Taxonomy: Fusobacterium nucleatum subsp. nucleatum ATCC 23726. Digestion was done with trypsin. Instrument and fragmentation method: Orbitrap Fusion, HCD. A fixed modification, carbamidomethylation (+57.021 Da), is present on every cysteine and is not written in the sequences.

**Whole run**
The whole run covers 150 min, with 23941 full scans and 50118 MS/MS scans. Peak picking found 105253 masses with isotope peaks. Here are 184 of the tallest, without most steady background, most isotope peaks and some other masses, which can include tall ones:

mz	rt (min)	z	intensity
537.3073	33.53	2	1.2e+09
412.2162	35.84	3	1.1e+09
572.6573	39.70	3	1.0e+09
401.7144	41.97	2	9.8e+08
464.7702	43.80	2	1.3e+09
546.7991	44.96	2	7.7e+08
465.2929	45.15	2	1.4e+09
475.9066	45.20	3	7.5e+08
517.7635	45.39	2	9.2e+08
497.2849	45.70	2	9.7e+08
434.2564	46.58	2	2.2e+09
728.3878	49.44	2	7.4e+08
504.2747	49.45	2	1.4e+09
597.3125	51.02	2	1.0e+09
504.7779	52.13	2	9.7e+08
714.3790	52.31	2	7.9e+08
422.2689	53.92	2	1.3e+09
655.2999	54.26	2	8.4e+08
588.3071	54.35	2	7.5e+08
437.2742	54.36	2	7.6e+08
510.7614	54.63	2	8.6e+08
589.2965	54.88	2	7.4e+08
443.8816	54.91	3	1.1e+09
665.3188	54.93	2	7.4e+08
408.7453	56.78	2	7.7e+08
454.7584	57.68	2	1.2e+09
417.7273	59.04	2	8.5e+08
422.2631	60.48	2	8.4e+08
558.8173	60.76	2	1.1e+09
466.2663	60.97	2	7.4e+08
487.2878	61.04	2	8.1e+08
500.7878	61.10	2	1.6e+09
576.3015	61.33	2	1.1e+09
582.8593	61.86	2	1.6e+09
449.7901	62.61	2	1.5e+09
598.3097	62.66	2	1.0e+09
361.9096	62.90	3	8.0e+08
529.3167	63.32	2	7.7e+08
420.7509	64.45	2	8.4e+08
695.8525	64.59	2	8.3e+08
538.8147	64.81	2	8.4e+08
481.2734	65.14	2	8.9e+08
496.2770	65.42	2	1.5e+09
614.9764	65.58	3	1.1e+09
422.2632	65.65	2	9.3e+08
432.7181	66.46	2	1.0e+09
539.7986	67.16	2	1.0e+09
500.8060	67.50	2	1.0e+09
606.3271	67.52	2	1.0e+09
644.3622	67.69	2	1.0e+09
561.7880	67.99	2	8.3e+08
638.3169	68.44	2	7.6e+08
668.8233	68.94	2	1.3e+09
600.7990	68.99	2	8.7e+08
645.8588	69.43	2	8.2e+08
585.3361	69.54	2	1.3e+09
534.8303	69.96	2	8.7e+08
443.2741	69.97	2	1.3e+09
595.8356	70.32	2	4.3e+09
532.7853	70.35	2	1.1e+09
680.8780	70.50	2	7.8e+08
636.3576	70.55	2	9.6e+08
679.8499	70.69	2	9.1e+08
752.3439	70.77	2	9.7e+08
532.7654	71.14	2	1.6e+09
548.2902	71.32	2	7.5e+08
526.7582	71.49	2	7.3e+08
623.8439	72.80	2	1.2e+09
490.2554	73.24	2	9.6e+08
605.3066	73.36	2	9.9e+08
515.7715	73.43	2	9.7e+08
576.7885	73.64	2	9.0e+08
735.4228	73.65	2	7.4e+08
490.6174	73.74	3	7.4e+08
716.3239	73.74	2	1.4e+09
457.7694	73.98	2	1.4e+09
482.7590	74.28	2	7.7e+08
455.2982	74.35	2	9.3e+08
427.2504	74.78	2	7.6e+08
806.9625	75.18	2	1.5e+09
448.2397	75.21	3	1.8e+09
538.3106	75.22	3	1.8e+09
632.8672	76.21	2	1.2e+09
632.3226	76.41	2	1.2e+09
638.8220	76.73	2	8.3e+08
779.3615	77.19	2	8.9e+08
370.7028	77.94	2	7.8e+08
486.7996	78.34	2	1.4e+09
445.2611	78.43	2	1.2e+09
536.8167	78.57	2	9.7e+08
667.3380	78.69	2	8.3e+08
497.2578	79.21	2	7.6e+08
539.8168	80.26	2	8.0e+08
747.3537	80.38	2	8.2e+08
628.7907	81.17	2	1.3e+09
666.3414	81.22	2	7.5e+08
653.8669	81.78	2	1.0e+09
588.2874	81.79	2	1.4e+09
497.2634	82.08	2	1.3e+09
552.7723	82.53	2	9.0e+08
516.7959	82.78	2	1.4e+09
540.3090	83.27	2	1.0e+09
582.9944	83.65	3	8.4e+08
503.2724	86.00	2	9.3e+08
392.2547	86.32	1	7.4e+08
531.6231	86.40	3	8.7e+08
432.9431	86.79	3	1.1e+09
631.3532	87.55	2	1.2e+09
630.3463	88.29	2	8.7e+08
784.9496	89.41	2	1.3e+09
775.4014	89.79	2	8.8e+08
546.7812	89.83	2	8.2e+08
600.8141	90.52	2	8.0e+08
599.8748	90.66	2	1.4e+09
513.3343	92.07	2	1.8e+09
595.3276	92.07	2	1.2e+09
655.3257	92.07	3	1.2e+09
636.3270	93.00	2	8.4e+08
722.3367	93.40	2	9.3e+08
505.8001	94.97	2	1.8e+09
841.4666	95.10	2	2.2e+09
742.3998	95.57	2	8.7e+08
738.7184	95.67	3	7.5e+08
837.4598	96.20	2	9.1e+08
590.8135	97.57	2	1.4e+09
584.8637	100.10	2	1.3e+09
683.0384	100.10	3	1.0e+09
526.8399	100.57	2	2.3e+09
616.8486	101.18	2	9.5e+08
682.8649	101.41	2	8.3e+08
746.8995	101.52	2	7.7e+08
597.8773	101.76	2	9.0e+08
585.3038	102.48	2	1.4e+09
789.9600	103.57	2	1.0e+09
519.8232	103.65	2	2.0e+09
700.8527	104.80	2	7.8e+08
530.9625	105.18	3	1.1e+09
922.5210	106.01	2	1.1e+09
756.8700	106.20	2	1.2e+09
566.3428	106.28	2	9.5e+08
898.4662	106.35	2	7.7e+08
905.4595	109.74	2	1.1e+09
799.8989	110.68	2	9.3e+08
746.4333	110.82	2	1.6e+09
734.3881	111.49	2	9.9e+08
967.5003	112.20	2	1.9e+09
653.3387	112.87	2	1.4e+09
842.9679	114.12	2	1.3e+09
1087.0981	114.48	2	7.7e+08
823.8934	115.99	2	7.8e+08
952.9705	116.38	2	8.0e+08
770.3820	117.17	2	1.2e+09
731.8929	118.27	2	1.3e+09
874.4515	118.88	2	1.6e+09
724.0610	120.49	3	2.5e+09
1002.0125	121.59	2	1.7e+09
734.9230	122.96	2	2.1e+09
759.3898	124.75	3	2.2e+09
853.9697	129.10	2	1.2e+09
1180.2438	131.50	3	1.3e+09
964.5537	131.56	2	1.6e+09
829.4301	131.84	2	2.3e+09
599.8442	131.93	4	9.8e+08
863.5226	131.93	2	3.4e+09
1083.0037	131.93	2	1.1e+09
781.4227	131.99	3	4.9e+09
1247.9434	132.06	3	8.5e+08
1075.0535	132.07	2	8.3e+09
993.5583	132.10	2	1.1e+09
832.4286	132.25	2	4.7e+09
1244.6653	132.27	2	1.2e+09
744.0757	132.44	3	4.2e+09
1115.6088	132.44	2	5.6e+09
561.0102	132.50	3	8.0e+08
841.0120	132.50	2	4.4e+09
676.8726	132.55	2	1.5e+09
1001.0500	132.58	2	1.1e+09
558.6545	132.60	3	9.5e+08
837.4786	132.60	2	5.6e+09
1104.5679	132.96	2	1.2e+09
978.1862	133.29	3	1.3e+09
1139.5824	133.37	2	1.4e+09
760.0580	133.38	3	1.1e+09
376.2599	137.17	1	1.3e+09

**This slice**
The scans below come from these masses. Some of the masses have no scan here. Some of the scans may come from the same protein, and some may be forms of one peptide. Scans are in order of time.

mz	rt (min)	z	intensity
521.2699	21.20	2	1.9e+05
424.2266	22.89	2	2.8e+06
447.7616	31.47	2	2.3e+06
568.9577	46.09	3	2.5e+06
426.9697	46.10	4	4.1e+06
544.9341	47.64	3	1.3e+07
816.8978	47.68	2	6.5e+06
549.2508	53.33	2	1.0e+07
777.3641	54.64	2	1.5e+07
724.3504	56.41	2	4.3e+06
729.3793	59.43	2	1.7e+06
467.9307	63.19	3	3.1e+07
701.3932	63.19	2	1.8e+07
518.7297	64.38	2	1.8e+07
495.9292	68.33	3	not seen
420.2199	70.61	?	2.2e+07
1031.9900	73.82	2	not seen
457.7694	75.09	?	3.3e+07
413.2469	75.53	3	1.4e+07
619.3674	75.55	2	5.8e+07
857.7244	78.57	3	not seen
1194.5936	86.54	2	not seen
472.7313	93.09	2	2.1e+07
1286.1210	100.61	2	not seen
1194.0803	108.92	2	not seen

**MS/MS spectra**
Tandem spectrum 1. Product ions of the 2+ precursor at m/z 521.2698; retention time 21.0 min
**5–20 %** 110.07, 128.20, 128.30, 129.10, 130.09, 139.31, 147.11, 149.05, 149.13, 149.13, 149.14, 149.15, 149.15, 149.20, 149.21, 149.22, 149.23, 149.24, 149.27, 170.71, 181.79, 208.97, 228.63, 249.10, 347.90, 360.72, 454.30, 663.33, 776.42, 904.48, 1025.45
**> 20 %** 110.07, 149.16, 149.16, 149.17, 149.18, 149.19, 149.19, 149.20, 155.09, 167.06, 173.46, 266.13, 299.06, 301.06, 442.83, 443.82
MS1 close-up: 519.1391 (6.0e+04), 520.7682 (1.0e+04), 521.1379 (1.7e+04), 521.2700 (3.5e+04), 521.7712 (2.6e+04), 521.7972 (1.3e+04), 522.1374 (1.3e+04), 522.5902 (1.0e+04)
Match: HQLGSTAAEK, 85%
Source protein: Autotransporter domain-containing protein (HMPREF0397_1414, D5RDX9)
Peak assignments: 110.07 -> immonium H, 129.10 -> y_1-H2O, 130.09 -> y_1-NH3, 147.11 -> y_1, 249.10 -> b_2-NH3, 266.13 -> b_2, 663.33 -> y_7, 776.42 -> y_8, 904.48 -> y_9

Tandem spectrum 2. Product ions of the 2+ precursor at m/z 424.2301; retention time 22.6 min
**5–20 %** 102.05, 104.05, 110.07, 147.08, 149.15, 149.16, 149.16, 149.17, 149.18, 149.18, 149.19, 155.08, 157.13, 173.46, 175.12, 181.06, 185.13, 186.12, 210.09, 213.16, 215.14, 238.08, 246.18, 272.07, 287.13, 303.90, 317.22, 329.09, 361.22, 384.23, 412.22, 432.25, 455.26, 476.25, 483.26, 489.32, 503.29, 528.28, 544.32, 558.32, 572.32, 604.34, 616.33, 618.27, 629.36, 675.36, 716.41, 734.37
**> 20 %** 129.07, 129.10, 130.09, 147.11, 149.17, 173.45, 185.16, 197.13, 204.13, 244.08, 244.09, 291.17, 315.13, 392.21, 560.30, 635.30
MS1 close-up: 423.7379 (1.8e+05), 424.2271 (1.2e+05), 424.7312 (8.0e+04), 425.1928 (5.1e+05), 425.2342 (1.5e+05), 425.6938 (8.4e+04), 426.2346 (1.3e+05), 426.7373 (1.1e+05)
Match: LVNETSGK, 99%
Source protein: Autotransporter domain-containing protein (HMPREF0397_1414, D5RDX9)
Peak assignments: 102.05 -> immonium E, 129.10 -> y_1-H2O, 130.09 -> y_1-NH3, 147.11 -> y_1, 185.16 -> a_2, 186.12 -> y_2-H2O, 204.13 -> y_2, 213.16 -> b_2, 291.17 -> y_3, 392.21 -> y_4, 618.27 -> y_6-NH3, 635.30 -> y_6, 734.37 -> y_7

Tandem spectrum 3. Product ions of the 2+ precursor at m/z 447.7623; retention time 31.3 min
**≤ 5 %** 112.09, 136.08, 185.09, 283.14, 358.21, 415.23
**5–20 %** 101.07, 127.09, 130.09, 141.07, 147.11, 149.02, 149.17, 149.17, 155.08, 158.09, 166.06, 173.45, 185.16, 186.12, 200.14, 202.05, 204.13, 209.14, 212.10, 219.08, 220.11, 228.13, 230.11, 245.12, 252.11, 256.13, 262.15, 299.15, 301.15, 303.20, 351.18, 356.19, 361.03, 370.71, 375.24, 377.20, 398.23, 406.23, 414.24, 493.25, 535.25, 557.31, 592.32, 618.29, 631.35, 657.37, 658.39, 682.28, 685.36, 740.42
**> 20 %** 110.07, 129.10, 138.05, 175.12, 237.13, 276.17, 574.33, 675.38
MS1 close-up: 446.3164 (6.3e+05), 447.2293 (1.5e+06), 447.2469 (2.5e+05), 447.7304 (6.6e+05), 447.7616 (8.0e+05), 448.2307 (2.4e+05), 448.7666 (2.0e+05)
Match: VHNLQVGK, 99%
Source protein: Autotransporter domain-containing protein (HMPREF0397_1414, D5RDX9)
Peak assignments: 101.07 -> immonium Q, 110.07 -> immonium H, 129.10 -> y_1-H2O, 130.09 -> y_1-NH3, 147.11 -> y_1, 186.12 -> y_2-H2O, 204.13 -> y_2, 209.14 -> a_2, 237.13 -> b_2, 303.20 -> y_3, 351.18 -> b_3, 398.23 -> y_7²⁺, 414.24 -> y_4-NH3, 592.32 -> b_5, 658.39 -> y_6

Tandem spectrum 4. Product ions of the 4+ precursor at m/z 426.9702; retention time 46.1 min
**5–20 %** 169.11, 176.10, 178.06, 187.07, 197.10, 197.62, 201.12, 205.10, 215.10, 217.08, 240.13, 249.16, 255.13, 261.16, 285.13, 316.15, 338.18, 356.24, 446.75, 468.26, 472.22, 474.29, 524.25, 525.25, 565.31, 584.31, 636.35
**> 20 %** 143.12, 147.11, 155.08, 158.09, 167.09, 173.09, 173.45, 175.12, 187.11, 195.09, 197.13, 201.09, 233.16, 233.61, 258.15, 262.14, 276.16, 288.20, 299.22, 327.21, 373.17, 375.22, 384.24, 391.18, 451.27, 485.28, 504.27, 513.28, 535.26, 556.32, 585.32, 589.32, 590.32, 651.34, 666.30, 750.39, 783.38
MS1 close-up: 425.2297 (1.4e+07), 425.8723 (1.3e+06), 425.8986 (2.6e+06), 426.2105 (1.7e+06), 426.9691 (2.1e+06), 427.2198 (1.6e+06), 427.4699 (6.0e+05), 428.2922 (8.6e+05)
Match: GHRDAEFK(me)NANYLR, 90%
Source protein: Autotransporter domain-containing protein (HMPREF0397_1414, D5RDX9)
Peak assignments: 158.09 -> y_1-NH3, 167.09 -> a_2, 175.12 -> y_1, 176.10 -> b_3²⁺, 195.09 -> b_2, 233.61 -> b_4²⁺, 288.20 -> y_2, 446.75 -> y_7²⁺, 451.27 -> y_3, 472.22 -> int. RDAE, 504.27 -> y_12³⁺, 535.26 -> b_9²⁺, 565.31 -> y_4, 636.35 -> y_5, 666.30 -> b_6, 750.39 -> y_6

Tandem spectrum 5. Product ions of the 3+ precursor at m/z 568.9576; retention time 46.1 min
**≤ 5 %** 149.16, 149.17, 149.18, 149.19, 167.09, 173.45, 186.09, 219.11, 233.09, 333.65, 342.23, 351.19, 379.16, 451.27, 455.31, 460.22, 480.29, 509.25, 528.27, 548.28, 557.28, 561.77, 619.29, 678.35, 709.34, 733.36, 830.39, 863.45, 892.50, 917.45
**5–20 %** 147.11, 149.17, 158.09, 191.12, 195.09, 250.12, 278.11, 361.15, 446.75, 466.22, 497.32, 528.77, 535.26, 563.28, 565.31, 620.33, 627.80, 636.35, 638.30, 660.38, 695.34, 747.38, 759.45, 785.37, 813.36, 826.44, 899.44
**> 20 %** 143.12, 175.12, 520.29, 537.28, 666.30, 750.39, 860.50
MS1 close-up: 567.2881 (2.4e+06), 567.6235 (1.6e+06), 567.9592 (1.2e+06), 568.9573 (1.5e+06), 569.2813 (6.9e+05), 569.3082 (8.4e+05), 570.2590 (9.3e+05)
Same neutral mass as scan 4, at another charge and at about the same time. The peaks in common include that scan's b_6, b_9²⁺, y_1, y_3, y_4, y_5, y_6 and y_7²⁺.
Match: GHRDAEFK(me)NANYLR, 90%
Source protein: Autotransporter domain-containing protein (HMPREF0397_1414, D5RDX9)
Peak assignments: 158.09 -> y_1-NH3, 167.09 -> a_2, 175.12 -> y_1, 186.09 -> int. NA, 195.09 -> b_2, 250.12 -> int. NY-CO, 278.11 -> int. NY, 333.65 -> b_6²⁺, 351.19 -> b_3, 446.75 -> y_7²⁺, 451.27 -> y_3, 466.22 -> b_4, 520.29 -> y_8²⁺, 535.26 -> b_9²⁺, 548.28 -> y_4-NH3, 563.28 -> precursor-NH3³⁺, 565.31 -> y_4, 619.29 -> b_11-NH3²⁺, 620.33 -> y_10²⁺, 627.80 -> b_11²⁺, 636.35 -> y_5, 638.30 -> a_6, 666.30 -> b_6, 709.34 -> b_12²⁺, 733.36 -> y_6-NH3, 747.38 -> y_12-NH3²⁺, 750.39 -> y_6, 785.37 -> a_7, 813.36 -> b_7, 892.50 -> y_7

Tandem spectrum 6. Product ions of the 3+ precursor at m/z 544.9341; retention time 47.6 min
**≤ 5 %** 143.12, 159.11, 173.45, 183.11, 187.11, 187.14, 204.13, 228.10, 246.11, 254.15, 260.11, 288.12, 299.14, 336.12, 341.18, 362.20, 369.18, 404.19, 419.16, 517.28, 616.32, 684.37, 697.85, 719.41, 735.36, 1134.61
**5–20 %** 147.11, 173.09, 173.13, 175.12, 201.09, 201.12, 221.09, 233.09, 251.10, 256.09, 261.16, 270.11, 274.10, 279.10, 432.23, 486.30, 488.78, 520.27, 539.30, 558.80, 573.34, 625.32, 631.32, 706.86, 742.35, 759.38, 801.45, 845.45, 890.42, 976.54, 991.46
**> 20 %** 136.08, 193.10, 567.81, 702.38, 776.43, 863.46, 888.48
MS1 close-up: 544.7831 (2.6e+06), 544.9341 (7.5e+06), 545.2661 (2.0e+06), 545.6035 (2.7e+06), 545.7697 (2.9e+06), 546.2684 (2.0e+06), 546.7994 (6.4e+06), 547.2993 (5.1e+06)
Match: GYYDGTLSGGK(me)GTTGGK, 85%
Source protein: Autotransporter domain-containing protein (HMPREF0397_1414, D5RDX9)
Peak assignments: 136.08 -> immonium Y, 147.11 -> y_1, 173.09 -> y_4-NH3²⁺, 173.13 -> int. LS-CO, 183.11 -> int. LS-H2O, 187.11 -> y_2-NH3, 193.10 -> a_2, 201.12 -> int. LS, 204.13 -> y_2, 221.09 -> b_2, 251.10 -> int. YD-CO, 256.09 -> int. DGT-H2O, 261.16 -> y_3, 274.10 -> int. DGT, 279.10 -> int. YD, 336.12 -> int. YDG, 362.20 -> y_4, 432.23 -> y_10²⁺, 488.78 -> y_11²⁺, 520.27 -> y_6, 539.30 -> y_12²⁺, 558.80 -> y_13-H2O²⁺, 567.81 -> y_13²⁺, 616.32 -> y_14-H2O²⁺, 625.32 -> y_14²⁺, 697.85 -> y_15-H2O²⁺, 702.38 -> y_8-NH3, 706.86 -> y_15²⁺, 719.41 -> y_8, 776.43 -> y_9, 845.45 -> y_10-H2O, 863.46 -> y_10, 976.54 -> y_11, 1134.61 -> y_13

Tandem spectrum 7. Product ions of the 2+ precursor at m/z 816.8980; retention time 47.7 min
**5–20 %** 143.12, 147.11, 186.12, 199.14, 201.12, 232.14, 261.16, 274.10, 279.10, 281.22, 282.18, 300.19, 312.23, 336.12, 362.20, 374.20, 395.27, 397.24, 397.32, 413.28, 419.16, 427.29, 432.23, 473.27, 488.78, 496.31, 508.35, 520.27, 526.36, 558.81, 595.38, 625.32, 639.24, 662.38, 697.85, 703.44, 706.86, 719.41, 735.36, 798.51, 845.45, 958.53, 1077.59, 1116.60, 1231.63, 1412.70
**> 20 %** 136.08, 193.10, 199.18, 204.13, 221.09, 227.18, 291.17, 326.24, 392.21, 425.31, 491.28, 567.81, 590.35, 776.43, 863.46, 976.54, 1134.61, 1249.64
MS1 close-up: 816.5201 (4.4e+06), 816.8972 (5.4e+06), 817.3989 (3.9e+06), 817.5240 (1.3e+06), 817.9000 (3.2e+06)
Same neutral mass as scan 6, in a different charge state and at about the same time. Shared peaks include that scan's y_10, y_10²⁺, y_11, y_11²⁺, y_13, y_13²⁺, y_14²⁺ and y_15²⁺.
Match: GYYDGTLSGGK(me)GTTGGK, 90%
Source protein: Autotransporter domain-containing protein (HMPREF0397_1414, D5RDX9)
Peak assignments: 136.08 -> immonium Y, 147.11 -> y_1, 186.12 -> y_2-H2O, 193.10 -> a_2, 201.12 -> int. LS, 204.13 -> y_2, 221.09 -> b_2, 261.16 -> y_3, 274.10 -> int. DGT, 279.10 -> int. YD, 336.12 -> int. YDG, 362.20 -> y_4, 432.23 -> y_10²⁺, 488.78 -> y_11²⁺, 520.27 -> y_6, 558.81 -> y_13-H2O²⁺, 567.81 -> y_13²⁺, 625.32 -> y_14²⁺, 639.24 -> b_6-H2O, 662.38 -> y_7, 697.85 -> y_15-H2O²⁺, 706.86 -> y_15²⁺, 719.41 -> y_8, 776.43 -> y_9, 845.45 -> y_10-H2O, 863.46 -> y_10, 958.53 -> y_11-H2O, 976.54 -> y_11, 1077.59 -> y_12, 1116.60 -> y_13-H2O, 1134.61 -> y_13, 1231.63 -> y_14-H2O, 1249.64 -> y_14, 1412.70 -> y_15

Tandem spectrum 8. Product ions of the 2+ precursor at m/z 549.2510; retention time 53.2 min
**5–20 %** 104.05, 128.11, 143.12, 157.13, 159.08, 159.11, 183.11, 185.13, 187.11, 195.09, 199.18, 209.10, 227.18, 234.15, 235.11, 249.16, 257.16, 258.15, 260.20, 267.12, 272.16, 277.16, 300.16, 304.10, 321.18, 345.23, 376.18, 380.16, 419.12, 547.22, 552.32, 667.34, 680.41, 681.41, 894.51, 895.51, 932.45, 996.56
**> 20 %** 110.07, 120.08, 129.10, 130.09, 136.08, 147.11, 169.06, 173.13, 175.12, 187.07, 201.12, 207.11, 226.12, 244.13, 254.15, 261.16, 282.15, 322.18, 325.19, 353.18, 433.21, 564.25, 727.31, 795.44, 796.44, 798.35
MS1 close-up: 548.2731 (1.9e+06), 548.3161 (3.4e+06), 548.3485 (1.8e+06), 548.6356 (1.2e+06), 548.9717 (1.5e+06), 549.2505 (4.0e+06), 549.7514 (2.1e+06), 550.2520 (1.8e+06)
Match: EGIAYMGDNK, 99%
Source protein: Autotransporter domain-containing protein (HMPREF0397_1414, D5RDX9)
Peak assignments: 104.05 -> immonium M, 129.10 -> y_1-H2O, 130.09 -> y_1-NH3, 136.08 -> immonium Y, 147.11 -> y_1, 157.13 -> int. IA-CO, 159.08 -> a_2, 169.06 -> b_2-H2O, 185.13 -> int. IA, 187.07 -> b_2, 207.11 -> int. AY-CO, 235.11 -> int. AY, 244.13 -> y_2-NH3, 261.16 -> y_2, 272.16 -> a_3, 282.15 -> b_3-H2O, 300.16 -> b_3, 304.10 -> int. MGD, 353.18 -> b_4-H2O, 376.18 -> y_3, 433.21 -> y_4, 547.22 -> y_5-NH3, 564.25 -> y_5, 727.31 -> y_6, 798.35 -> y_7

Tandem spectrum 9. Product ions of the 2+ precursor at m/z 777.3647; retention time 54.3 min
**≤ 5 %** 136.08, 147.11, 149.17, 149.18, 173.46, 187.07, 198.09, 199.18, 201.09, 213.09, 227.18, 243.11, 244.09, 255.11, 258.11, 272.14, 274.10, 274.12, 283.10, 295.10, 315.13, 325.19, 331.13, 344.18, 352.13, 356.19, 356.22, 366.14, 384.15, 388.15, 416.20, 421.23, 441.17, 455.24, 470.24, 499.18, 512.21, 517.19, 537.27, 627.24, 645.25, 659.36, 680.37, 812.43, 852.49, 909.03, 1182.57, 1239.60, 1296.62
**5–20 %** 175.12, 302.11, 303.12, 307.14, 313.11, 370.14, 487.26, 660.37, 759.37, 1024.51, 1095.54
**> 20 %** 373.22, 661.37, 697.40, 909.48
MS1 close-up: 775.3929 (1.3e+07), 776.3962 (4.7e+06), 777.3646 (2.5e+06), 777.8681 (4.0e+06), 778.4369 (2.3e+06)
Match: GAEGGSADPDPLNPTR, 99%
Source protein: Autotransporter domain-containing protein (HMPREF0397_1414, D5RDX9)
Peak assignments: 175.12 -> y_1, 187.07 -> int. EG, 201.09 -> int. AE, 213.09 -> int. DP, 244.09 -> int. EGG, 258.11 -> b_3, 274.10 -> int. SAD, 315.13 -> b_4, 325.19 -> int. PLN, 331.13 -> int. EGGS, 356.19 -> y_3-NH3, 373.22 -> y_3, 441.17 -> b_6-H2O, 455.24 -> y_8²⁺, 470.24 -> y_4-NH3, 487.26 -> y_4, 512.21 -> b_7-H2O, 537.27 -> int. PDPLN, 627.24 -> b_8-H2O, 645.25 -> b_8, 680.37 -> y_6-NH3, 697.40 -> y_6, 812.43 -> y_7, 909.48 -> y_8, 1024.51 -> y_9, 1095.54 -> y_10, 1182.57 -> y_11, 1239.60 -> y_12, 1296.62 -> y_13

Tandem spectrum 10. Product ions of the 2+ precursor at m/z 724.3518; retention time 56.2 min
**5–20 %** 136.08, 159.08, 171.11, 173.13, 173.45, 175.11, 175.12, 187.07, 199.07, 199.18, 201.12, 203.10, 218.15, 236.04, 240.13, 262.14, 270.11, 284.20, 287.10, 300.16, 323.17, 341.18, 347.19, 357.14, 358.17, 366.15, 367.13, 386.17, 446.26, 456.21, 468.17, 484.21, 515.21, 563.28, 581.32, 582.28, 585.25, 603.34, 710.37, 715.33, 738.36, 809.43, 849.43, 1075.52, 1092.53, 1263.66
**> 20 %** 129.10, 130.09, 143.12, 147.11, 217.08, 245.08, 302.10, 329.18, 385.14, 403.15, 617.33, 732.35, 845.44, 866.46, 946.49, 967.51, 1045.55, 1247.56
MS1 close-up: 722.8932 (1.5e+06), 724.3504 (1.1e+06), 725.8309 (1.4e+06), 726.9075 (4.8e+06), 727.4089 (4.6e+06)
Match: DEGTVTIN(deam)GNVEAK, 98%
Source protein: Autotransporter domain-containing protein (HMPREF0397_1414, D5RDX9)
Peak assignments: 129.10 -> y_1-H2O, 130.09 -> y_1-NH3, 147.11 -> y_1, 159.08 -> int. GT, 187.07 -> int. EG, 201.12 -> y_2-NH3, 217.08 -> a_2, 218.15 -> y_2, 245.08 -> b_2, 287.10 -> int. N(deam)GN, 300.16 -> int. VEA, 302.10 -> b_3, 329.18 -> y_3-H2O, 347.19 -> y_3, 385.14 -> b_4-H2O, 386.17 -> int. N(deam)GNV, 403.15 -> b_4, 446.26 -> y_4, 484.21 -> b_5-H2O, 585.25 -> b_6-H2O, 617.33 -> y_6, 732.35 -> y_7, 845.44 -> y_8, 946.49 -> y_9, 1045.55 -> y_10

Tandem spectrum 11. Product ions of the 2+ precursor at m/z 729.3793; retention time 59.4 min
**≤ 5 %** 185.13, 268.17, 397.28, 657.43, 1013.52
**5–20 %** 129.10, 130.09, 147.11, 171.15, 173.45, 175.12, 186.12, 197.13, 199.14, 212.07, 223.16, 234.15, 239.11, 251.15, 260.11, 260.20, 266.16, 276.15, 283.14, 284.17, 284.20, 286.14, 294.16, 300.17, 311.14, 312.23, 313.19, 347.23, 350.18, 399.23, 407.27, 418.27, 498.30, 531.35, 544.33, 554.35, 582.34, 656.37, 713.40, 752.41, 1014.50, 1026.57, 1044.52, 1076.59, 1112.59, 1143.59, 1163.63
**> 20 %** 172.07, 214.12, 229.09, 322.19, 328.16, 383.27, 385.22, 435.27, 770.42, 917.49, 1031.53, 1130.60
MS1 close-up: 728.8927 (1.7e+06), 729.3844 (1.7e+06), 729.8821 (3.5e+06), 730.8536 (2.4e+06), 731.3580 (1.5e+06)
Match: NGGVVNFGGGTITHK, 99%
Source protein: Autotransporter domain-containing protein (HMPREF0397_1414, D5RDX9)
Peak assignments: 129.10 -> y_1-H2O, 130.09 -> y_1-NH3, 147.11 -> y_1, 171.15 -> int. VV-CO, 172.07 -> b_2, 186.12 -> int. VN-CO, 199.14 -> int. VV, 212.07 -> b_3-NH3, 214.12 -> int. VN, 229.09 -> b_3, 239.11 -> int. TH, 266.16 -> y_2-H2O, 284.17 -> y_2, 300.17 -> a_4, 311.14 -> b_4-NH3, 313.19 -> int. VVN, 328.16 -> b_4, 385.22 -> y_3, 498.30 -> y_4, 656.37 -> y_6, 713.40 -> y_7, 752.41 -> y_8-H2O, 770.42 -> y_8, 917.49 -> y_9, 1013.52 -> y_10-H2O, 1014.50 -> y_10-NH3, 1031.53 -> y_10, 1112.59 -> y_11-H2O, 1130.60 -> y_11
Apparently also in the isolation window: GVHSNSISGTVASLK/2 at m/z 728.89, with 260.20 -> y_2, 294.16 -> b_3, 347.23 -> y_3, 418.27 -> y_4, 1076.59 -> y_11, 1163.63 -> y_12

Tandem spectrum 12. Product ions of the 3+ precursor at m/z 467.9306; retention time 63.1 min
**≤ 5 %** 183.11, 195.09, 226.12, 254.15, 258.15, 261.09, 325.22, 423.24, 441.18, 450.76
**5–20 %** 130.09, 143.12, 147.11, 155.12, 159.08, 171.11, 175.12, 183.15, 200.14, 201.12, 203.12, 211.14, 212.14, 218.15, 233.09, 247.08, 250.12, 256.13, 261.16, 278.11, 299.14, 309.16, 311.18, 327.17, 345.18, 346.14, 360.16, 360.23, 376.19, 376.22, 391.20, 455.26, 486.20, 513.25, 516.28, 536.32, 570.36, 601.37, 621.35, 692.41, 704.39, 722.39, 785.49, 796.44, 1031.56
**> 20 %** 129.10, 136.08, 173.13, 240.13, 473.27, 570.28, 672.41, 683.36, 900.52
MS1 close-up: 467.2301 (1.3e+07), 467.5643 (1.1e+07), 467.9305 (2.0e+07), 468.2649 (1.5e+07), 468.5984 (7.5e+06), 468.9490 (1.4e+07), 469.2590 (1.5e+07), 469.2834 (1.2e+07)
Match: LGTVMDIAKPGTAK, 99%
Source protein: Autotransporter domain-containing protein (HMPREF0397_1414, D5RDX9)
Peak assignments: 129.10 -> y_1-H2O, 130.09 -> y_1-NH3, 143.12 -> a_2, 147.11 -> y_1, 171.11 -> b_2, 200.14 -> y_2-H2O, 201.12 -> y_2-NH3, 218.15 -> y_2, 240.13 -> int. GTV-H2O, 254.15 -> b_3-H2O, 256.13 -> int. PGT, 258.15 -> int. GTV, 327.17 -> int. PGTA, 346.14 -> int. VMD, 360.16 -> int. MDI, 376.22 -> y_4, 450.76 -> y_9²⁺, 455.26 -> y_5-H2O, 473.27 -> y_5, 516.28 -> y_10²⁺, 601.37 -> y_6, 672.41 -> y_7, 785.49 -> y_8, 900.52 -> y_9, 1031.56 -> y_10
Apparently also in the isolation window: YYNYLIGHNSR/3 at m/z 467.23, with 175.12 -> y_1, 376.19 -> y_3, 441.18 -> b_3, 513.25 -> y_4, 570.28 -> y_5, 683.36 -> y_6, 796.44 -> y_7

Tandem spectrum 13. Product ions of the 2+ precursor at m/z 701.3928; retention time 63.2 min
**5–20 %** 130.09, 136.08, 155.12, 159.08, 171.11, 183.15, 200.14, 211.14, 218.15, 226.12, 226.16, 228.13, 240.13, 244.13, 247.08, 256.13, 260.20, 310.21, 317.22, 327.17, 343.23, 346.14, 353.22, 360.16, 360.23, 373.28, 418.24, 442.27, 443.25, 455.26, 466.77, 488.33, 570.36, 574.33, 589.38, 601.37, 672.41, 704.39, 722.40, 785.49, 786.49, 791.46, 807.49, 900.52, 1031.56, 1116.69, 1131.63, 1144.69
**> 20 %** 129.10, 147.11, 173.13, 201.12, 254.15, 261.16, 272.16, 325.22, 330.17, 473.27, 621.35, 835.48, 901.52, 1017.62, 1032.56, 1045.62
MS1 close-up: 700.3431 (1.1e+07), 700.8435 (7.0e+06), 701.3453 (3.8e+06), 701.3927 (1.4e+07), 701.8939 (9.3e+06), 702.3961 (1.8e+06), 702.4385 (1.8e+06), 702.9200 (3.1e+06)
The same neutral mass as scan 12, in a different charge state and at about the same time. Shared peaks include scan 12's y_1, y_2, y_5, y_6, y_7, y_8, y_9 and y_10.
Match: LGTVMDIAKPGTAK, 99%
Source protein: Autotransporter domain-containing protein (HMPREF0397_1414, D5RDX9)
Peak assignments: 129.10 -> y_1-H2O, 130.09 -> y_1-NH3, 147.11 -> y_1, 171.11 -> b_2, 200.14 -> y_2-H2O, 201.12 -> y_2-NH3, 218.15 -> y_2, 254.15 -> b_3-H2O, 256.13 -> int. PGT, 272.16 -> b_3, 327.17 -> int. PGTA, 346.14 -> int. VMD, 353.22 -> b_4-H2O, 360.16 -> int. MDI, 455.26 -> y_5-H2O, 473.27 -> y_5, 601.37 -> y_6, 672.41 -> y_7, 785.49 -> y_8, 900.52 -> y_9, 1031.56 -> y_10

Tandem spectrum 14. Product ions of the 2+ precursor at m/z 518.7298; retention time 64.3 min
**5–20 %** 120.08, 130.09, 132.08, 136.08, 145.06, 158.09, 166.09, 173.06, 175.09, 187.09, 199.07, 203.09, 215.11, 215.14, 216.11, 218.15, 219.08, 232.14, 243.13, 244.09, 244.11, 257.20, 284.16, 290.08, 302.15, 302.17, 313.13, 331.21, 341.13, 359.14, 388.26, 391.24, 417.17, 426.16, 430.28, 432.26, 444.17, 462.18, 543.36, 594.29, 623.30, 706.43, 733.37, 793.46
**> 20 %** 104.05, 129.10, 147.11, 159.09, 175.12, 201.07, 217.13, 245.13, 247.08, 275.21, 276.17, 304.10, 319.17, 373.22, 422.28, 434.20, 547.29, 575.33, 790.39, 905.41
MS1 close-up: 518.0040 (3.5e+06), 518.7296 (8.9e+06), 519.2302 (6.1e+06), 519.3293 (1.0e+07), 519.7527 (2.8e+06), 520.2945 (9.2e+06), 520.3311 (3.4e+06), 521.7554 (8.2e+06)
Match: MDGWIDSGR, 99%
Source protein: Autotransporter domain-containing protein (HMPREF0397_1414, D5RDX9)
Peak assignments: 104.05 -> immonium M, 145.06 -> int. SG, 158.09 -> y_1-NH3, 159.09 -> immonium W, 173.06 -> int. DG, 175.12 -> y_1, 215.11 -> y_2-NH3, 216.11 -> int. GW-CO, 219.08 -> a_2, 232.14 -> y_2, 244.11 -> int. GW, 247.08 -> b_2, 302.15 -> y_3-NH3, 304.10 -> b_3, 319.17 -> y_3, 359.14 -> int. DGW, 417.17 -> y_4-NH3, 434.20 -> y_4, 547.29 -> y_5, 733.37 -> y_6, 790.39 -> y_7, 905.41 -> y_8

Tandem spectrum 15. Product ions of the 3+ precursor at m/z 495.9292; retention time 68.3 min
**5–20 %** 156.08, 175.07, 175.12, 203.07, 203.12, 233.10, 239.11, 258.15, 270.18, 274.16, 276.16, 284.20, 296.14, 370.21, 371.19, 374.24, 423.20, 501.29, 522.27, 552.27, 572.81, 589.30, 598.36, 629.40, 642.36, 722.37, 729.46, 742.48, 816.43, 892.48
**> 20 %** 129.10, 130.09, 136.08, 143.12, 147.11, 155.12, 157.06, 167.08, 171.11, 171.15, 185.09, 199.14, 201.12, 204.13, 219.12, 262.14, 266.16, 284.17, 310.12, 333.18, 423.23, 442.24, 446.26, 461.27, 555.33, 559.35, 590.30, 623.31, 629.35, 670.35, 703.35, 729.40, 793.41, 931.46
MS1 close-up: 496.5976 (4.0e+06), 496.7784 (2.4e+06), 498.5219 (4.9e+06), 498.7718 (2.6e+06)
Match: SDMK(me)LGGLDLGTHK, 85%
Source protein: Autotransporter domain-containing protein (HMPREF0397_1414, D5RDX9)
Peak assignments: 129.10 -> y_1-H2O, 130.09 -> y_1-NH3, 147.11 -> y_1, 175.07 -> a_2, 203.07 -> b_2, 266.16 -> y_2-H2O, 284.17 -> y_2, 296.14 -> int. GTH, 442.24 -> y_4, 555.33 -> y_5, 589.30 -> b_5, 642.36 -> y_12²⁺, 670.35 -> y_6, 703.35 -> b_7, 816.43 -> b_8, 931.46 -> b_9

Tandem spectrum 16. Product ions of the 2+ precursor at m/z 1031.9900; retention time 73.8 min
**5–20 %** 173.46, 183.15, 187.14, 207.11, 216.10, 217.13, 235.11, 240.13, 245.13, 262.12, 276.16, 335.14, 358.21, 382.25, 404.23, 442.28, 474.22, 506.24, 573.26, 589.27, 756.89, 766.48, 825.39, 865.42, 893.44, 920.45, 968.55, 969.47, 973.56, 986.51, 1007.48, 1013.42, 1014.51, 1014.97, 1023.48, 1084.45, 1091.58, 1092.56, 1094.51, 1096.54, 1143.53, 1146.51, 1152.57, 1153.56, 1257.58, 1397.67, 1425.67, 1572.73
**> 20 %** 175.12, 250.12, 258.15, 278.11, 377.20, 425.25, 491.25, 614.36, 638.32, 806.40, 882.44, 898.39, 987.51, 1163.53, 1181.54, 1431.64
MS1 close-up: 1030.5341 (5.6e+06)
Match: NYGTDK(me)LNSSSPFFNTEK, 85%
Source protein: Autotransporter domain-containing protein (HMPREF0397_1414, D5RDX9)
Peak assignments: 216.10 -> int. NT, 217.13 -> int. PF-CO, 245.13 -> int. PF, 250.12 -> a_2, 258.15 -> y_2-H2O, 262.12 -> int. FN, 276.16 -> y_2, 278.11 -> b_2, 335.14 -> b_3, 377.20 -> y_3, 474.22 -> y_4-NH3, 491.25 -> y_4, 506.24 -> int. PFFN, 638.32 -> y_5, 756.89 -> y_13²⁺, 806.40 -> b_7, 865.42 -> y_7-NH3, 882.44 -> y_7, 893.44 -> y_16²⁺, 920.45 -> b_8, 969.47 -> y_8, 1007.48 -> b_9, 1023.48 -> precursor-NH3²⁺, 1094.51 -> b_10, 1143.53 -> y_10, 1163.53 -> b_11-H2O, 1181.54 -> b_11, 1257.58 -> y_11, 1397.67 -> a_13, 1425.67 -> b_13, 1572.73 -> b_14

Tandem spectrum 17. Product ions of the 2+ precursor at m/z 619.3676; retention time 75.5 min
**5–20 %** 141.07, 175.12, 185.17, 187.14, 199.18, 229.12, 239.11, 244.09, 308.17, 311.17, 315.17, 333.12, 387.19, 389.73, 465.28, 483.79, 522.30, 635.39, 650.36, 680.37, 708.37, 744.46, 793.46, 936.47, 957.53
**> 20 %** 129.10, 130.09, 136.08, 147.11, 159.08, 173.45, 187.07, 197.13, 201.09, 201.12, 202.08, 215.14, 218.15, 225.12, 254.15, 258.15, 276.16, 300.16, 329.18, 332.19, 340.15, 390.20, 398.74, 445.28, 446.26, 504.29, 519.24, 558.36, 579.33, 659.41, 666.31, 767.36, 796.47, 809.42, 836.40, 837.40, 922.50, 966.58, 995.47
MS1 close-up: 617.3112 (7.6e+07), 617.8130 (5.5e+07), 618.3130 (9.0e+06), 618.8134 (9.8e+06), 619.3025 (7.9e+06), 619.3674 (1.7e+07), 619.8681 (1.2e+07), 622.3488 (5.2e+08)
Match: GTIGLHTLLNAK, 99%
Source protein: Autotransporter domain-containing protein (HMPREF0397_1414, D5RDX9)
Peak assignments: 129.10 -> y_1-H2O, 130.09 -> y_1-NH3, 141.07 -> b_2-H2O, 147.11 -> y_1, 159.08 -> b_2, 201.12 -> y_2-NH3, 218.15 -> y_2, 254.15 -> b_3-H2O, 308.17 -> int. GLH, 311.17 -> b_4-H2O, 315.17 -> y_3-NH3, 329.18 -> b_4, 332.19 -> y_3, 389.73 -> y_7-H2O²⁺, 398.74 -> y_7²⁺, 445.28 -> y_4, 465.28 -> int. LHTL, 483.79 -> y_9²⁺, 558.36 -> y_5, 579.33 -> b_6, 659.41 -> y_6, 680.37 -> b_7, 793.46 -> b_8, 796.47 -> y_7, 966.58 -> y_9

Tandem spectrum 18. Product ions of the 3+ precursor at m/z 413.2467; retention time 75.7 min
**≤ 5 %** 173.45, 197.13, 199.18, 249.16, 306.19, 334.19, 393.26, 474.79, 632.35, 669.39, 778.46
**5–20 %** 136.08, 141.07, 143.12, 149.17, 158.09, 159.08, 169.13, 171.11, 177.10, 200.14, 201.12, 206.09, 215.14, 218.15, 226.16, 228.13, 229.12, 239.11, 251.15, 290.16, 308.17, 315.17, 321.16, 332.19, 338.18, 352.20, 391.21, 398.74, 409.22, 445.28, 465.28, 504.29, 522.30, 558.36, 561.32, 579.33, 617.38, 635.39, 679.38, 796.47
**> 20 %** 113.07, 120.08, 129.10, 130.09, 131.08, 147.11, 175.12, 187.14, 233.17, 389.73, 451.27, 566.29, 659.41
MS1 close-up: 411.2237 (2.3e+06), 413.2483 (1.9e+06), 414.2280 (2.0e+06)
Same neutral mass as scan 17, at another charge and at about the same time. Shared peaks include that scan's y_1, y_2, y_3, y_4, y_5, y_6, y_7 and y_7²⁺.
Match: GTIGLHTLLNAK, 99%
Source protein: Autotransporter domain-containing protein (HMPREF0397_1414, D5RDX9)
Peak assignments: 129.10 -> y_1-H2O, 130.09 -> y_1-NH3, 131.08 -> a_2, 141.07 -> b_2-H2O, 147.11 -> y_1, 159.08 -> b_2, 200.14 -> y_2-H2O, 201.12 -> y_2-NH3, 218.15 -> y_2, 308.17 -> int. GLH, 315.17 -> y_3-NH3, 332.19 -> y_3, 334.19 -> int. LHT-H2O, 352.20 -> int. LHT, 389.73 -> y_7-H2O²⁺, 398.74 -> y_7²⁺, 409.22 -> int. GLHT, 445.28 -> y_4, 465.28 -> int. LHTL, 474.79 -> y_9-H2O²⁺, 558.36 -> y_5, 561.32 -> b_6-H2O, 579.33 -> b_6, 659.41 -> y_6, 778.46 -> y_7-H2O, 796.47 -> y_7

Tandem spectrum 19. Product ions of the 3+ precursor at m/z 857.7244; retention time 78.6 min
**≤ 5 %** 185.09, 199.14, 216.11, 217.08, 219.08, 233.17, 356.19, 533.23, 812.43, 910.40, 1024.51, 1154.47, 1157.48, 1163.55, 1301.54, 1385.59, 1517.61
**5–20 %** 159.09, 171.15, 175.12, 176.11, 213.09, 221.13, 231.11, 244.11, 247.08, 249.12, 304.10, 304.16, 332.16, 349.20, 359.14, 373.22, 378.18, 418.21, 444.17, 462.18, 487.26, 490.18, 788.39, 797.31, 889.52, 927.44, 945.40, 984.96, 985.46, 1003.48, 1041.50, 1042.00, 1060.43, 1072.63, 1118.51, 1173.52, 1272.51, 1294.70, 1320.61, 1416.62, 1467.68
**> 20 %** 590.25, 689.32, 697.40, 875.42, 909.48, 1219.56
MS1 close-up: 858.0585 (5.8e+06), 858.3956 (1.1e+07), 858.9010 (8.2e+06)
Against scan 9, the neutral mass is about 1017.44 Da heavier. Recurring here: scan 9's y_1, y_3, y_4, y_6, y_7, y_8 and y_9.
Match: MDGWIDSGRGAEGGSADPDPLNPTR, 99%
Source protein: Autotransporter domain-containing protein (HMPREF0397_1414, D5RDX9)
Peak assignments: 159.09 -> immonium W, 175.12 -> y_1, 219.08 -> a_2, 247.08 -> b_2, 304.10 -> b_3, 349.20 -> y_6²⁺, 356.19 -> y_3-NH3, 359.14 -> int. DGW, 373.22 -> y_3, 462.18 -> a_4, 487.26 -> y_4, 490.18 -> b_4, 697.40 -> y_6, 812.43 -> y_7, 909.48 -> y_8, 927.44 -> y_19²⁺, 984.96 -> y_20²⁺, 985.46 -> y_20²⁺ iso1, 1024.51 -> y_9, 1041.50 -> y_21²⁺, 1042.00 -> y_21²⁺ iso1
Apparently also in the isolation window: FTFTTDQSVVGDNER/2 at m/z 858.40, with 249.12 -> b_2, 304.16 -> y_2, 418.21 -> y_3, 533.23 -> y_4, 590.25 -> y_5, 689.32 -> y_6, 788.39 -> y_7, 875.42 -> y_8, 1003.48 -> y_9, 1118.51 -> y_10, 1219.56 -> y_11, 1320.61 -> y_12, 1467.68 -> y_13

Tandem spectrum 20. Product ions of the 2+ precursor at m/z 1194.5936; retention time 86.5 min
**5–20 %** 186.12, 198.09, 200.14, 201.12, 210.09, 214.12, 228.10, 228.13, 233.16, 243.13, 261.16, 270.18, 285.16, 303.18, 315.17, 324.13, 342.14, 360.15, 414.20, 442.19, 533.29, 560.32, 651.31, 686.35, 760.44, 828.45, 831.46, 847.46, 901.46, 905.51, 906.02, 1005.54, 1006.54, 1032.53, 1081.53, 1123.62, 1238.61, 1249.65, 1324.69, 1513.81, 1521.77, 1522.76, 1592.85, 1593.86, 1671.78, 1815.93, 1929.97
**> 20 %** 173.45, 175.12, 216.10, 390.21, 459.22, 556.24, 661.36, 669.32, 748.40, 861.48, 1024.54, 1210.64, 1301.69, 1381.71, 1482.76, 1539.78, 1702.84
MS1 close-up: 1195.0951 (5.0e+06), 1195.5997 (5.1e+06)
Match: GSTNVNLYGTGNSVYLSTGISGAR, 99%
Source protein: Autotransporter domain-containing protein (HMPREF0397_1414, D5RDX9)
Peak assignments: 175.12 -> y_1, 186.12 -> int. NV-CO, 198.09 -> int. TN-H2O, 200.14 -> int. NL-CO, 201.12 -> int. LS, 214.12 -> int. NV, 216.10 -> int. TN, 228.10 -> b_3-H2O, 228.13 -> int. NL, 303.18 -> y_3, 315.17 -> int. TNV, 342.14 -> b_4-H2O, 360.15 -> b_4, 390.21 -> y_4, 442.19 -> b_5-NH3, 459.22 -> b_5, 556.24 -> b_6-NH3, 560.32 -> y_6, 661.36 -> y_7, 669.32 -> b_7-NH3, 686.35 -> b_7, 748.40 -> y_8, 861.48 -> y_9, 1006.54 -> y_10-H2O, 1024.54 -> y_10, 1123.62 -> y_11, 1210.64 -> y_12, 1324.69 -> y_13, 1381.71 -> y_14, 1482.76 -> y_15, 1521.77 -> y_16-H2O, 1522.76 -> y_16-NH3, 1539.78 -> y_16, 1702.84 -> y_17, 1815.93 -> y_18, 1929.97 -> y_19

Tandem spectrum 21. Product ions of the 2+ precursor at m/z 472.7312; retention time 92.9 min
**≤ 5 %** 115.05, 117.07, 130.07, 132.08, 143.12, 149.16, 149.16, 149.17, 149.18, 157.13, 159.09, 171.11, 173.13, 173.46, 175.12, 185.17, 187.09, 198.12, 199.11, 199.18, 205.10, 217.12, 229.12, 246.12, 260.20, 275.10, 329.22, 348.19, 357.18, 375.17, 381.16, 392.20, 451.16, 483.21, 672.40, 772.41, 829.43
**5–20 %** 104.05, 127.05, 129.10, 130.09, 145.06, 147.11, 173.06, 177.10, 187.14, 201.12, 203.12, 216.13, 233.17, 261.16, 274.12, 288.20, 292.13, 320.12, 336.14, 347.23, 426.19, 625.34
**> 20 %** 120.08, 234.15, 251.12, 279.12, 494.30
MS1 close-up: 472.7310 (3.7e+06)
Match: N(deam)GFMFISK, 99%
Source protein: Autotransporter domain-containing protein (HMPREF0397_1414, D5RDX9)
Peak assignments: 104.05 -> immonium M, 120.08 -> immonium F, 129.10 -> y_1-H2O, 130.09 -> y_1-NH3, 145.06 -> a_2, 147.11 -> y_1, 173.06 -> b_2, 173.13 -> int. IS-CO, 177.10 -> int. GF-CO, 201.12 -> int. IS, 205.10 -> int. GF, 216.13 -> y_2-H2O, 217.12 -> y_2-NH3, 233.17 -> int. FI-CO, 234.15 -> y_2, 251.12 -> int. FM-CO, 261.16 -> int. FI, 279.12 -> int. FM, 292.13 -> a_3, 320.12 -> b_3, 329.22 -> y_3-H2O, 336.14 -> int. GFM, 347.23 -> y_3, 348.19 -> int. FIS, 392.20 -> int. MFI, 426.19 -> int. FMF, 451.16 -> b_4, 483.21 -> int. GFMF, 494.30 -> y_4, 625.34 -> y_5, 772.41 -> y_6, 829.43 -> y_7

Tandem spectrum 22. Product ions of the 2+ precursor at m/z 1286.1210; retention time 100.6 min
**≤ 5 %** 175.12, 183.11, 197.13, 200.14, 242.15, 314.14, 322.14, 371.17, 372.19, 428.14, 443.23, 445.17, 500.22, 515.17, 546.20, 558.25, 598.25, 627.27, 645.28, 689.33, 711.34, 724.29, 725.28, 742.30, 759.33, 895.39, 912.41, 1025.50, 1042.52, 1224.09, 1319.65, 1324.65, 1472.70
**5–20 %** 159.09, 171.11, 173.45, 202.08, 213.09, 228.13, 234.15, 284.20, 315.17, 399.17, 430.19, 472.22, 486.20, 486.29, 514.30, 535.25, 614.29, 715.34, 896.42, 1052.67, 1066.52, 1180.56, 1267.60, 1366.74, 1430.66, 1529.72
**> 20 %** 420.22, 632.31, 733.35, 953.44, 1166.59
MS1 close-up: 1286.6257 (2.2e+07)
Match: GIINSDGASNIVYSNIGYTPDWSK, 99%
Source protein: Autotransporter domain-containing protein (HMPREF0397_1414, D5RDX9)
Peak assignments: 159.09 -> immonium W, 171.11 -> b_2, 200.14 -> int. IN-CO, 202.08 -> int. NS, 213.09 -> int. PD, 228.13 -> int. IN, 234.15 -> y_2, 284.20 -> b_3, 314.14 -> int. TPD, 315.17 -> int. INS, 322.14 -> int. GYT, 372.19 -> int. SNIG, 399.17 -> int. PDW, 420.22 -> y_3, 430.19 -> int. INSD, 486.20 -> int. PDWS, 500.22 -> int. TPDW, 535.25 -> y_4, 614.29 -> y_5-H2O, 632.31 -> y_5, 711.34 -> b_8-NH3, 715.34 -> y_6-H2O, 733.35 -> y_6, 896.42 -> y_7, 912.41 -> b_10-NH3, 953.44 -> y_8, 1025.50 -> b_11-NH3, 1042.52 -> b_11, 1066.52 -> y_9, 1180.56 -> y_10, 1267.60 -> y_11, 1430.66 -> y_12, 1529.72 -> y_13

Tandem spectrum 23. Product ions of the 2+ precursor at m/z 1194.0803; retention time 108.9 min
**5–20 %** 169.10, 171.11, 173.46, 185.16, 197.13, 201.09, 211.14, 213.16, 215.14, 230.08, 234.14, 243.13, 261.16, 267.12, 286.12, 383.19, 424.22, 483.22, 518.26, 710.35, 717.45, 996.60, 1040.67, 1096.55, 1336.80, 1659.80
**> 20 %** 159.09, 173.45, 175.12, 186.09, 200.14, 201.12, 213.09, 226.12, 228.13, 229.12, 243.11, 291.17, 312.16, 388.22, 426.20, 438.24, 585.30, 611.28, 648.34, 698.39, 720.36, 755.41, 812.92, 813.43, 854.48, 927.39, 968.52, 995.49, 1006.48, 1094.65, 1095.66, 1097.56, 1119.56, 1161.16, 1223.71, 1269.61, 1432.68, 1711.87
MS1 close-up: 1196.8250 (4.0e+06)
Match: LGTDGGQVNLYGDENVGLFFGSK, 99%
Source protein: Autotransporter domain-containing protein (HMPREF0397_1414, D5RDX9)
Peak assignments: 171.11 -> b_2, 230.08 -> int. DGG, 234.14 -> y_2, 243.11 -> int. GGQ, 291.17 -> y_3, 426.20 -> b_5-H2O, 438.24 -> y_4, 483.22 -> b_6-H2O, 585.30 -> y_5, 611.28 -> b_7-H2O, 698.39 -> y_6, 710.35 -> b_8-H2O, 755.41 -> y_7, 854.48 -> y_8, 968.52 -> y_9, 1097.56 -> y_10, 1269.61 -> y_12, 1432.68 -> y_13, 1659.80 -> y_15

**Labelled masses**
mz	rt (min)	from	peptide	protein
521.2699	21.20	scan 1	HQLGSTAAEK	Autotransporter domain-containing protein (D5RDX9)
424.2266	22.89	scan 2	LVNETSGK	Autotransporter domain-containing protein (D5RDX9)
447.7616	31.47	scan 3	VHNLQVGK	Autotransporter domain-containing protein (D5RDX9)
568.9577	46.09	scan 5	GHRDAEFK(me)NANYLR	Autotransporter domain-containing protein (D5RDX9)
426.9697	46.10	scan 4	GHRDAEFK(me)NANYLR	Autotransporter domain-containing protein (D5RDX9)
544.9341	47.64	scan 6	GYYDGTLSGGK(me)GTTGGK	Autotransporter domain-containing protein (D5RDX9)
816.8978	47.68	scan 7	GYYDGTLSGGK(me)GTTGGK	Autotransporter domain-containing protein (D5RDX9)
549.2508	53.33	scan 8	EGIAYMGDNK	Autotransporter domain-containing protein (D5RDX9)
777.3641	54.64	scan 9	GAEGGSADPDPLNPTR	Autotransporter domain-containing protein (D5RDX9)
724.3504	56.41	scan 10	DEGTVTIN(deam)GNVEAK	Autotransporter domain-containing protein (D5RDX9)
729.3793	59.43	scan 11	NGGVVNFGGGTITHK	Autotransporter domain-containing protein (D5RDX9)
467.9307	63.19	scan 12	LGTVMDIAKPGTAK	Autotransporter domain-containing protein (D5RDX9)
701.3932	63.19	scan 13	LGTVMDIAKPGTAK	Autotransporter domain-containing protein (D5RDX9)
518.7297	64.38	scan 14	MDGWIDSGR	Autotransporter domain-containing protein (D5RDX9)
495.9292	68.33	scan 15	SDMK(me)LGGLDLGTHK	Autotransporter domain-containing protein (D5RDX9)
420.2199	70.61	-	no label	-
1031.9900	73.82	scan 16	NYGTDK(me)LNSSSPFFNTEK	Autotransporter domain-containing protein (D5RDX9)
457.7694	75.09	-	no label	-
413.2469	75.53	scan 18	GTIGLHTLLNAK	Autotransporter domain-containing protein (D5RDX9)
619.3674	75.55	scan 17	GTIGLHTLLNAK	Autotransporter domain-containing protein (D5RDX9)
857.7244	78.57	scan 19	MDGWIDSGRGAEGGSADPDPLNPTR	Autotransporter domain-containing protein (D5RDX9)
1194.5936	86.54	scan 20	GSTNVNLYGTGNSVYLSTGISGAR	Autotransporter domain-containing protein (D5RDX9)
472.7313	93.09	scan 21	N(deam)GFMFISK	Autotransporter domain-containing protein (D5RDX9)
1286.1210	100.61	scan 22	GIINSDGASNIVYSNIGYTPDWSK	Autotransporter domain-containing protein (D5RDX9)
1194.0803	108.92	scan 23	LGTDGGQVNLYGDENVGLFFGSK	Autotransporter domain-containing protein (D5RDX9)

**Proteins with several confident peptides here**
- Scans 1, 2, 3, 4, 5, 6, 7, 8, 9, 10, 11, 12, 13, 14, 15, 16, 17, 18, 19, 20, 21, 22 and 23: 19 peptides of Autotransporter domain-containing protein (HMPREF0397_1414, D5RDX9). These scans cover residues 376-429, 501-524, 530-553, 583-605, 617-630, 727-734, 745-766, 808-817, 852-861, 889-902, 973-987, 1090-1103, 1219-1226 and 1247-1264 of its 2072 residues.